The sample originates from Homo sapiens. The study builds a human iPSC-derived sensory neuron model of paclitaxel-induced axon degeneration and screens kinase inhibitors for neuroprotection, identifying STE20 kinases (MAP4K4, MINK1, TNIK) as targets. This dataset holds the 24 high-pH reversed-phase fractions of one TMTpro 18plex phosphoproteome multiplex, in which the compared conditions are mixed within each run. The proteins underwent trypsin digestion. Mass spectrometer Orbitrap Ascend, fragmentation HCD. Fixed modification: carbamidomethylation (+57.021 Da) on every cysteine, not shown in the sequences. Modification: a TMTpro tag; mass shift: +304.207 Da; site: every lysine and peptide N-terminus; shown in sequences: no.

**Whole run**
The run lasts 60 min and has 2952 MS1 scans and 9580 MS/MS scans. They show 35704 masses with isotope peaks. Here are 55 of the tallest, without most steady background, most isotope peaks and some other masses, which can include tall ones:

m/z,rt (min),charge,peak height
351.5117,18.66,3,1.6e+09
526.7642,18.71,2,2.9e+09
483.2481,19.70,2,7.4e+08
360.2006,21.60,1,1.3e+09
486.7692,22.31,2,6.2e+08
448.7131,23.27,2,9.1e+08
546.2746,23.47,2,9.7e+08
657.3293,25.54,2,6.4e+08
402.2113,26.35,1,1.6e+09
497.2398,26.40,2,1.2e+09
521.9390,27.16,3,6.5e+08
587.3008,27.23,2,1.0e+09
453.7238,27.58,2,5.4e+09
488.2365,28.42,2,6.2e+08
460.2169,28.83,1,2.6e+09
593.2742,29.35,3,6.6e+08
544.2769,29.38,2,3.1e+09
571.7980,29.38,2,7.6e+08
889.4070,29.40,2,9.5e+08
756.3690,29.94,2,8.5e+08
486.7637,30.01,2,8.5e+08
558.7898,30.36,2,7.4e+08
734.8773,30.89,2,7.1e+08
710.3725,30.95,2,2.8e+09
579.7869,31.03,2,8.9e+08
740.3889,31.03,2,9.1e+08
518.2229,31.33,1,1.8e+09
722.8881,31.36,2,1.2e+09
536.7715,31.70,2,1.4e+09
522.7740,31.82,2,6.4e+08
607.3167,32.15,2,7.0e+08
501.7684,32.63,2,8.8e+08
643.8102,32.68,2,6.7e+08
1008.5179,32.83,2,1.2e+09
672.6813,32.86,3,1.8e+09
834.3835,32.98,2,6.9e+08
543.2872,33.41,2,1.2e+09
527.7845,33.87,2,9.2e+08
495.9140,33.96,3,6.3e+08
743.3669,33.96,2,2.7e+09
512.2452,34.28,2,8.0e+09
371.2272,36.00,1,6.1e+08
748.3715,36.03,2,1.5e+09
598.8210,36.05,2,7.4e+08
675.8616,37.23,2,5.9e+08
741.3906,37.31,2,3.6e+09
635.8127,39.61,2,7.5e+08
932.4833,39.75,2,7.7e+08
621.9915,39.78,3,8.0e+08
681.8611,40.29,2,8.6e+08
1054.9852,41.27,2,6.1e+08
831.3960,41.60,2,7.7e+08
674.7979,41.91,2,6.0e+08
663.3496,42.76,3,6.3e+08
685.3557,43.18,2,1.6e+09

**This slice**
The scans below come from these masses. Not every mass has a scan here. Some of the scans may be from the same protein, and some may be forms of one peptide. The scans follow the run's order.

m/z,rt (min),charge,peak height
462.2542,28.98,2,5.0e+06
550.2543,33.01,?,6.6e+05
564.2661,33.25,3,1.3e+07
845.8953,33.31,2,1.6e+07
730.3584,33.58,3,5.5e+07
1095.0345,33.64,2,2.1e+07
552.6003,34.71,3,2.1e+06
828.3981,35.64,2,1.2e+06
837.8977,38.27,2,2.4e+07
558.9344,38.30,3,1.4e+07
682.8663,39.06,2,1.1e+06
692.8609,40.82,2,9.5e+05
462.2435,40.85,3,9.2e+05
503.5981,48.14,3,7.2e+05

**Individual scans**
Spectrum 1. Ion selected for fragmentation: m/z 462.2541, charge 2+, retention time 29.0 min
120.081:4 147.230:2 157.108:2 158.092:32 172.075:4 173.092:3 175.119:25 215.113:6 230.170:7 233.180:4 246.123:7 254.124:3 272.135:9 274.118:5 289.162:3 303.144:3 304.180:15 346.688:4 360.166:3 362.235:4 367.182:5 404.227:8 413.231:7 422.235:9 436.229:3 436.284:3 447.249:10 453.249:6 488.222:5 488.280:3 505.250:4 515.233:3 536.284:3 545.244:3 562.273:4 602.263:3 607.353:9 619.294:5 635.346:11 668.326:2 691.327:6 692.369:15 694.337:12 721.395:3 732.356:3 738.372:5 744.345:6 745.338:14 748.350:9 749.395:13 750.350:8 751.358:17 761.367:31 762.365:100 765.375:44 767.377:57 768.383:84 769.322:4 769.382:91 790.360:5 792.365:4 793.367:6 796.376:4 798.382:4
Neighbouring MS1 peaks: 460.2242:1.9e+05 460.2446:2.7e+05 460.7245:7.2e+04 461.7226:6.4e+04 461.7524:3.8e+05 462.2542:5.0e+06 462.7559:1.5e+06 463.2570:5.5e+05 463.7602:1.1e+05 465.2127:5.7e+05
Peaks accounted for: 158.092 y1-NH3; 175.119 y1; 692.369 b5; 749.395 b6; 635.346 b4; 607.353 a4; 272.135 y3-NH3; 453.249 p-H2O 2+; 215.113 y2-NH3; 488.222 y5-NH3; 120.081 F immonium; 362.235 b1; 562.273 y6; 505.250 y5; 721.395 a6; 289.162 y3; 545.244 y6-NH3; 488.280 b3; 436.229 y4; 157.108 y1-H2O
Likeliest peptide: GGS(-h2o)FGGR (fairly confident, 90%)

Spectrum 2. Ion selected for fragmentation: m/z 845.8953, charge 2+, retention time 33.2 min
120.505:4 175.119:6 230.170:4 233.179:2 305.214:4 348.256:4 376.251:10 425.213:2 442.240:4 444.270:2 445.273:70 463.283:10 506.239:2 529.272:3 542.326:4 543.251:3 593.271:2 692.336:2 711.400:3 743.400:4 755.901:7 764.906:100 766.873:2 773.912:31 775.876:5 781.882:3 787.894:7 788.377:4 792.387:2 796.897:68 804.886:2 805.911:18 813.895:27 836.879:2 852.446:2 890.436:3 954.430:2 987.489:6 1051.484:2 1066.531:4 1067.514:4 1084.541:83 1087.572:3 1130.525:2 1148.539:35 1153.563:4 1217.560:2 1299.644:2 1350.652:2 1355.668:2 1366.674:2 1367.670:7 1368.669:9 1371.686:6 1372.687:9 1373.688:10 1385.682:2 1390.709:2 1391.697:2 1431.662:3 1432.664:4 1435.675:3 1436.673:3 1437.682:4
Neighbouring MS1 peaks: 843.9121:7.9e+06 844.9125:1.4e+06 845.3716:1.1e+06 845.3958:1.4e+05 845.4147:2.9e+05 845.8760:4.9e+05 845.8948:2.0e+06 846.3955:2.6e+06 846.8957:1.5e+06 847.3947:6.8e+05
Peaks accounted for: 1084.541 y10-CH4SO; 445.273 b2-H3PO4; 1148.539 y10; 813.895 p-CH4SO 2+; 376.251 b1; 987.489 y9-CH4SO; 175.119 y1; 442.240 y4-CH4SO; 305.214 cleaved tag; 542.326 b3-H3PO4; 348.256 a1; 1087.572 b8-H3PO4; 890.436 y8-CH4SO; 529.272 y5-CH4SO; 543.251 b2; 1217.560 y11-H3PO4; 1051.484 y9; 1130.525 y10-H2O; 954.430 y8; 692.336 y6-CH4SO; 506.239 y4; 593.271 y5
Likeliest peptide: AS(ph)PPPTYSPSM(ox)R (confident, 99%)

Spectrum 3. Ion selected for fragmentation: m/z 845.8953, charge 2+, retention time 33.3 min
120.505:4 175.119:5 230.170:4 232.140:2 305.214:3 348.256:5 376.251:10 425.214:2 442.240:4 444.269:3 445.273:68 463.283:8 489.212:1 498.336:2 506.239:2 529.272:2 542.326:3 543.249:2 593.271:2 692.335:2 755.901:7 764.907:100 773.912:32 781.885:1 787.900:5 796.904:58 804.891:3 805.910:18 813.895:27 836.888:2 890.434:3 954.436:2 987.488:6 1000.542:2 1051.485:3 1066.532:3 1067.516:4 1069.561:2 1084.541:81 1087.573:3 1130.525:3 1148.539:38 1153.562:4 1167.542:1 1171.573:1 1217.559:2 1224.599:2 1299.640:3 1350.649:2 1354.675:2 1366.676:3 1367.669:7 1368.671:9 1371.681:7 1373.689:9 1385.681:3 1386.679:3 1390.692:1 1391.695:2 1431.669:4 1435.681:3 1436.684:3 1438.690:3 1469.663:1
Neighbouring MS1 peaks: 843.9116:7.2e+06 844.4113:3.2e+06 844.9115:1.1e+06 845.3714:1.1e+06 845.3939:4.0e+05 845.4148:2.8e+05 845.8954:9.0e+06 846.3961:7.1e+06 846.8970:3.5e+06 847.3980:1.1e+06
Same precursor as scan 2 and at about the same time. The peaks in common include that scan's b1, b2, y1, y4, y5, y8, y9 and y10.
Peaks accounted for: 1084.541 y10-CH4SO; 445.273 b2-H3PO4; 796.904 p-H3PO4 2+; 1148.539 y10; 813.895 p-CH4SO 2+; 376.251 b1; 987.488 y9-CH4SO; 175.119 y1; 348.256 a1; 442.240 y4-CH4SO; 305.214 cleaved tag; 890.434 y8-CH4SO; 542.326 b3-H3PO4; 1087.573 b8-H3PO4; 1051.485 y9; 1130.525 y10-H2O; 543.249 b2; 836.888 p-H2O 2+; 529.272 y5-CH4SO; 506.239 y4; 1217.559 y11-H3PO4; 1000.542 b7-H3PO4; 954.436 y8; 593.271 y5; 692.335 y6-CH4SO; 1167.542 b8-H2O; 489.212 y4-NH3
Likeliest peptide: AS(ph)PPPTYSPSM(ox)R (confident, 99%)

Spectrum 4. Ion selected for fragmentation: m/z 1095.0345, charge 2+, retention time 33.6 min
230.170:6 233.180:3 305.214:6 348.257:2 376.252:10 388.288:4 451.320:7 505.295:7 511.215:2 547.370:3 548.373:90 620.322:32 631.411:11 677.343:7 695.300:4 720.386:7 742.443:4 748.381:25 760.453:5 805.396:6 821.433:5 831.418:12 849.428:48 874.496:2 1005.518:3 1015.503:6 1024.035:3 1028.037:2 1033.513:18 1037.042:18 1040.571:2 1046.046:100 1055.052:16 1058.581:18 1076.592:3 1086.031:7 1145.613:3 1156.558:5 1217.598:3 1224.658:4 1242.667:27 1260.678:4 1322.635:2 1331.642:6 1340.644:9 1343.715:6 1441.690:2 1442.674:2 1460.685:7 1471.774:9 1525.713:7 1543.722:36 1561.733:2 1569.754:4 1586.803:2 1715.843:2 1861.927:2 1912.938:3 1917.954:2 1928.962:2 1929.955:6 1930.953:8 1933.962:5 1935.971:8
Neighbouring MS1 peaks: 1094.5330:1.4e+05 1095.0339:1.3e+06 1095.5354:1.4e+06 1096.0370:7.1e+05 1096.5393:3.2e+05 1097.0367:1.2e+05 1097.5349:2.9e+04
Peaks accounted for: 1046.046 p-H3PO4 2+; 548.373 y2; 849.428 b6; 1543.722 b13-H3PO4; 620.322 b3; 1242.667 y9-H3PO4; 748.381 b5; 1033.513 b8; 1058.581 y7-H3PO4; 831.418 b6-H2O; 631.411 y3-H3PO4; 376.252 b1; 1340.644 y9; 1471.774 y12-H3PO4; 451.320 y1; 1460.685 b12; 1086.031 p-H2O 2+; 505.295 b2; 677.343 b4; 720.386 a5; 1331.642 b11; 1015.503 b8-H2O; 1343.715 y10-H3PO4; 305.214 cleaved tag; 1156.558 y7; 821.433 a6; 760.453 y4-H3PO4; 1569.754 y12; 1005.518 a8; 1217.598 b10; 1145.613 y8-H3PO4; 348.257 a1; 1586.803 y13-H3PO4; 1441.690 y10; 874.496 y5-H3PO4; 1442.674 b12-H2O; 1322.635 y9-H2O; 1715.843 y14-H3PO4
Likeliest peptide: AEDGATPSPSNET(ph)PK (confident, 99%)

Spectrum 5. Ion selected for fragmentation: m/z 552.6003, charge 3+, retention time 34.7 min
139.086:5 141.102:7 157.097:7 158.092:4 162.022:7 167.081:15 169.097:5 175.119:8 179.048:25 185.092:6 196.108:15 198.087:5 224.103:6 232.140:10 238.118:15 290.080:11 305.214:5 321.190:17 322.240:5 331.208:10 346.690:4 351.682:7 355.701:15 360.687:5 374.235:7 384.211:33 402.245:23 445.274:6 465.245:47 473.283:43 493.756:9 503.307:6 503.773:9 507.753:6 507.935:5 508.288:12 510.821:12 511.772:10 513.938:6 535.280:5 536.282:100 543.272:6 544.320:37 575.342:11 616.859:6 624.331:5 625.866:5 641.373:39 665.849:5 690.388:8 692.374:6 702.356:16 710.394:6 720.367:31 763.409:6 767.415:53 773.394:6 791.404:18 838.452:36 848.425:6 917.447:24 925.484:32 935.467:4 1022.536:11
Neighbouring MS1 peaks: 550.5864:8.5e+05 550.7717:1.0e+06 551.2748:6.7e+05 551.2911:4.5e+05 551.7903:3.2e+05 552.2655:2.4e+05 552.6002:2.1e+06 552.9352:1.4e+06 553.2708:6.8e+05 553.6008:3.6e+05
Peaks accounted for: 536.282 b2; 767.415 y9-H3PO4; 465.245 b1; 473.283 y5; 641.373 y7; 544.320 y6; 838.452 y10-H3PO4; 384.211 y9-H3PO4 2+; 925.484 y11-H3PO4; 720.367 b4; 917.447 b7-H3PO4; 402.245 y4; 791.404 b5; 321.190 y7 2+; 702.356 b4-H2O; 167.081 PS-H2O internal; 355.701 y8-H3PO4 2+; 508.288 a2; 1022.536 y12-H3PO4; 511.772 y12-H3PO4 2+; 331.208 y3; 232.140 y2; 175.119 y1; 157.097 VG internal; 141.102 AP-CO internal; 848.425 b6; 763.409 a5; 185.092 PS internal; 773.394 b5-H2O; 692.374 a4; 710.394 y8-H3PO4; 305.214 cleaved tag; 169.097 AP internal; 158.092 y1-NH3
Likeliest peptide: CAPSAGS(ph)PAAAVGR (confident, 99%)

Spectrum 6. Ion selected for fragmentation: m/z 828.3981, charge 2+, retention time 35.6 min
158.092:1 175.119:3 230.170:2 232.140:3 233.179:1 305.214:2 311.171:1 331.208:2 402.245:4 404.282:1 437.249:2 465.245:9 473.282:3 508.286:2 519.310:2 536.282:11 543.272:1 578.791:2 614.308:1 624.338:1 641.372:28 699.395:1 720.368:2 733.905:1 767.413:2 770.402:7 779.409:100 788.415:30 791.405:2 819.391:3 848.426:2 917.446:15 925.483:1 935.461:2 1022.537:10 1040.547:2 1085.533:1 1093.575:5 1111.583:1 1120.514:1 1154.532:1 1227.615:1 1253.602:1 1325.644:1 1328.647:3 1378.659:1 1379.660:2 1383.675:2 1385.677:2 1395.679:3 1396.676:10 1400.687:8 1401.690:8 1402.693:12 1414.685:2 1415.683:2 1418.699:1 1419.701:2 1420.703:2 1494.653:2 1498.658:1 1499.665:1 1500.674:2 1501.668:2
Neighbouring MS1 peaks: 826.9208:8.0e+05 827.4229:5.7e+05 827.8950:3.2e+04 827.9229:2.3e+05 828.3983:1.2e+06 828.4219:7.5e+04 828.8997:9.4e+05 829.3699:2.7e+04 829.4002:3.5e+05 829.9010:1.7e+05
The same neutral mass as scan 5, in a different charge state. Recurring here: scan 5's b5, b6, y1, y2, y3, y4, y5 and y7.
Peaks accounted for: 779.409 p-H3PO4 2+; 641.372 y7; 917.446 b7-H3PO4; 536.282 b2; 1022.537 y12-H3PO4; 465.245 b1; 1093.575 y13-H3PO4; 402.245 y4; 175.119 y1; 473.282 y5; 819.391 p-H2O 2+; 232.140 y2; 508.286 a2; 791.405 b5; 720.368 b4; 305.214 cleaved tag; 331.208 y3; 437.249 a1; 848.426 b6; 767.413 y9-H3PO4; 1120.514 y12; 1085.533 b9-H3PO4; 925.483 y11-H3PO4; 158.092 y1-NH3; 311.171 PAAA internal; 1227.615 b11-H3PO4
Likeliest peptide: CAPSAGS(ph)PAAAVGR (confident, 99%)

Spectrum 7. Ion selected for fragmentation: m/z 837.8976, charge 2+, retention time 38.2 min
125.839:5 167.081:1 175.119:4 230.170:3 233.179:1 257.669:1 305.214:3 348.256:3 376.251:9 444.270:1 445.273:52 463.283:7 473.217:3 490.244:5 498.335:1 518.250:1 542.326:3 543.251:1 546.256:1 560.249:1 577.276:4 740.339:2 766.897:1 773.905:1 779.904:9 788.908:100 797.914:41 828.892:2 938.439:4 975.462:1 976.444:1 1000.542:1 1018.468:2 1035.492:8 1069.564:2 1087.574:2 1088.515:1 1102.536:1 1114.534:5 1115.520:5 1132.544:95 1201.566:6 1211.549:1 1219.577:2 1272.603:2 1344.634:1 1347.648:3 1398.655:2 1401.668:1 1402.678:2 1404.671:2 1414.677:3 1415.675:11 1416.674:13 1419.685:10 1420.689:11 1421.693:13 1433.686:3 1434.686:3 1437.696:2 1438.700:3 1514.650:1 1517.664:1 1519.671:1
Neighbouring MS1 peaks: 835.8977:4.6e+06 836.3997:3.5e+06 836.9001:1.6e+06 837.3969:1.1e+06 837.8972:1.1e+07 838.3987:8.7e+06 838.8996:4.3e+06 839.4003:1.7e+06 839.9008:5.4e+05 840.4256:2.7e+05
Against scan 2, this peptide measures about 16.00 Da lighter. Shared peaks include that scan's b1, b2 and y1. Moved by the same mass: scan 2's y4 to 490.244, y5 to 577.276, y8 to 938.439, y9 to 1035.492, y10 to 1132.544.
Peaks accounted for: 788.908 p-H3PO4 2+; 1132.544 y10; 445.273 b2-H3PO4; 376.251 b1; 1035.492 y9; 1201.566 y11-H3PO4; 1114.534 y10-H2O; 490.244 y4; 1115.520 y10-NH3; 175.119 y1; 938.439 y8; 577.276 y5; 348.256 a1; 542.326 b3-H3PO4; 473.217 y4-NH3; 305.214 cleaved tag; 828.892 p-H2O 2+; 1087.574 b8-H3PO4; 740.339 y6; 1018.468 y9-NH3; 543.251 b2; 518.250 y9 2+; 1000.542 b7-H3PO4; 560.249 y5-NH3; 546.256 PPTYS internal
Likeliest peptide: AS(ph)PPPTYSPSMR (confident, 99%)

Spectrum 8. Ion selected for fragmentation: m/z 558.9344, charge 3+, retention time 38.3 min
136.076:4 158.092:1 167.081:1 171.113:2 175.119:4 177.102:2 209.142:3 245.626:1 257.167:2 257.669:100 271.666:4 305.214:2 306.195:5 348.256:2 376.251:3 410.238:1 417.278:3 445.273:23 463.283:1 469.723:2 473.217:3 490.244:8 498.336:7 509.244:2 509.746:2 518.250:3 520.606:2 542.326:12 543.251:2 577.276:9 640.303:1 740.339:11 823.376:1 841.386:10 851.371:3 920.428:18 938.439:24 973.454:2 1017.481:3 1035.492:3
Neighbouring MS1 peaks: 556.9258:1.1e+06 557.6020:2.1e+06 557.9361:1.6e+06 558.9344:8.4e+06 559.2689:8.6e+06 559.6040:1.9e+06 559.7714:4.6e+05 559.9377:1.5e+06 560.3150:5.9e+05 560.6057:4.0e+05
Same neutral mass as scan 7, in a different charge state and at about the same time. Shared peaks include that scan's b2, y1, y4, y5, y6, y8, y9 and y9 2+.
Peaks accounted for: 938.439 y8; 445.273 b2-H3PO4; 920.428 y8-H2O; 542.326 b3-H3PO4; 740.339 y6; 841.386 y7; 577.276 y5; 490.244 y4; 136.076 Y immonium; 175.119 y1; 1035.492 y9; 473.217 y4-NH3; 376.251 b1; 1017.481 y9-H2O; 518.250 y9 2+; 305.214 cleaved tag; 348.256 a1; 543.251 b2; 509.746 y9-H2O 2+ M+1; 509.244 y9-H2O 2+; 469.723 y8 2+; 245.626 y4 2+; 823.376 y7-H2O; 640.303 b3; 158.092 y1-NH3
Likeliest peptide: AS(ph)PPPTYSPSMR (confident, 99%)

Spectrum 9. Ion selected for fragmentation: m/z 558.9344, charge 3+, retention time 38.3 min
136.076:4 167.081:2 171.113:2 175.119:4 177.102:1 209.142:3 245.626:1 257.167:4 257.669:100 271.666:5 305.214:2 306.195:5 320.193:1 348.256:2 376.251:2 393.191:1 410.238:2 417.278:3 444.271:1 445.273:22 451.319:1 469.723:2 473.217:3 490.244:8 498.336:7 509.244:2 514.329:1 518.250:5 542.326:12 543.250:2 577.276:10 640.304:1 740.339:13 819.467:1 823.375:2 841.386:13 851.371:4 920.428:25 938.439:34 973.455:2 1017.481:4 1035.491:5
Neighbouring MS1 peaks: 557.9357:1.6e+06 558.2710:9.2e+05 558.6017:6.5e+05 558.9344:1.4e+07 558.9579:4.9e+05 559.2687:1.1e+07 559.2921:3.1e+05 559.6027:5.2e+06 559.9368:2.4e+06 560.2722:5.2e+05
The same precursor as scan 8 and at about the same time. Shared peaks include that scan's y4 2+, y5, y6, y7, y8, y8 2+, y9 and y9 2+.
Peaks accounted for: 938.439 y8; 920.428 y8-H2O; 445.273 b2-H3PO4; 740.339 y6; 841.386 y7; 542.326 b3-H3PO4; 577.276 y5; 490.244 y4; 1035.491 y9; 518.250 y9 2+; 136.076 Y immonium; 1017.481 y9-H2O; 175.119 y1; 473.217 y4-NH3; 543.250 b2; 376.251 b1; 348.256 a1; 509.244 y9-H2O 2+; 305.214 cleaved tag; 469.723 y8 2+; 823.375 y7-H2O; 245.626 y4 2+; 640.304 b3; 393.191 y3
Likeliest peptide: AS(ph)PPPTYSPSMR (confident, 99%)

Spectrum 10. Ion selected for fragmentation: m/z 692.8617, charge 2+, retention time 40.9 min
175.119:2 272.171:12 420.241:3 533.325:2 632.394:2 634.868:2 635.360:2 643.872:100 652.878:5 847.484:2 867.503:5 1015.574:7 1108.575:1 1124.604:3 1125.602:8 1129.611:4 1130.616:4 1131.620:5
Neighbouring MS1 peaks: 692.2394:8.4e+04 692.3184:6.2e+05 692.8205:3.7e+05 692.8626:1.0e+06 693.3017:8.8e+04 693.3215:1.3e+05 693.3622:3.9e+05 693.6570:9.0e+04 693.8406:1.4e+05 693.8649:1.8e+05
Peaks accounted for: 643.872 p-H3PO4 2+; 272.171 y2; 1015.574 b7-H3PO4; 867.503 y8-H3PO4; 420.241 b1; 175.119 y1; 632.394 b3; 847.484 b5; 533.325 b2
Likeliest peptide: DIVTNVS(ph)PR (confident, 98%)

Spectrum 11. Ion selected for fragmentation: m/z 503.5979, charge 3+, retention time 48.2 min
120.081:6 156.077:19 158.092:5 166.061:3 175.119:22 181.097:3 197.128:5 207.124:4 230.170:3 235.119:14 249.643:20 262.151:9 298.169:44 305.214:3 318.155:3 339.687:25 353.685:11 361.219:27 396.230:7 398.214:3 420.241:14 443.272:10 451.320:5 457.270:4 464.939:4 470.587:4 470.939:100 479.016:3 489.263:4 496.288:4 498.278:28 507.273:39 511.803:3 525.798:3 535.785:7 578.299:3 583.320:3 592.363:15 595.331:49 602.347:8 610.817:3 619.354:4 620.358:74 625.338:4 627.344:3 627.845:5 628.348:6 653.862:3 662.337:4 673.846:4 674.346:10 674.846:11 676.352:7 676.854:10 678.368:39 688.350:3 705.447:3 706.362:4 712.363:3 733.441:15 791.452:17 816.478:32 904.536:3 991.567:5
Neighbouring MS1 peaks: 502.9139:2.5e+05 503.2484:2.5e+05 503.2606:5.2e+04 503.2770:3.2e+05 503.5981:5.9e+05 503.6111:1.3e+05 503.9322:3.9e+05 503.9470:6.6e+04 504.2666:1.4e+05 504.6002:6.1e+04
Peaks accounted for: 470.939 p-H3PO4 3+; 620.358 b3; 595.331 y5; 298.169 y5 2+; 678.368 y6-H3PO4; 507.273 b2; 816.478 b5-H3PO4; 498.278 y4; 361.219 y3; 339.687 y6-H3PO4 2+; 175.119 y1; 249.643 y4 2+; 791.452 y7-H3PO4; 733.441 b4; 592.363 a3; 235.119 PH internal; 420.241 b1; 262.151 y2; 602.347 b3-H2O; 396.230 y7-H3PO4 2+; 991.567 y9-H3PO4; 158.092 y1-NH3; 489.263 b2-H2O; 207.124 PH-CO internal; 496.288 y9-H3PO4 2+; 904.536 y8-H3PO4; 525.798 b7-H3PO4 2+; 305.214 cleaved tag; 578.299 y5-NH3; 705.447 a4
Likeliest peptide: DSLIT(ph)PHVSR (confident, 99%)

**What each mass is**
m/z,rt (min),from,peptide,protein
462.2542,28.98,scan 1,GGS(-h2o)FGGR,HNRNPA3
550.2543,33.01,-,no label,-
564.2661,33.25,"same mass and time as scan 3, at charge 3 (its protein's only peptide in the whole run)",AS(ph)PPPTYSPSM(ox)R,TTYH2 (rests on one peptide)
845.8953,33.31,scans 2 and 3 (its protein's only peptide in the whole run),AS(ph)PPPTYSPSM(ox)R,TTYH2 (rests on one peptide)
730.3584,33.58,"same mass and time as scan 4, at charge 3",AEDGATPSPSNET(ph)PK,MARCKS
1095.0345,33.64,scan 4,AEDGATPSPSNET(ph)PK,MARCKS
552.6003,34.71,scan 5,CAPSAGS(ph)PAAAVGR,MEPCE
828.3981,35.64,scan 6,CAPSAGS(ph)PAAAVGR,MEPCE
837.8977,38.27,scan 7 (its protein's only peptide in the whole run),AS(ph)PPPTYSPSMR,TTYH2 (rests on one peptide)
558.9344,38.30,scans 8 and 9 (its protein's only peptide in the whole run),AS(ph)PPPTYSPSMR,TTYH2 (rests on one peptide)
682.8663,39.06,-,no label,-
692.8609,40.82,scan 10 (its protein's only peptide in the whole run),DIVTNVS(ph)PR,DPYD (rests on one peptide)
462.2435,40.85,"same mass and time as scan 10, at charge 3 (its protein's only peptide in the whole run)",DIVTNVS(ph)PR,DPYD (rests on one peptide)
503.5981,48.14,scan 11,DSLIT(ph)PHVSR,RANBP2 (or a close relative)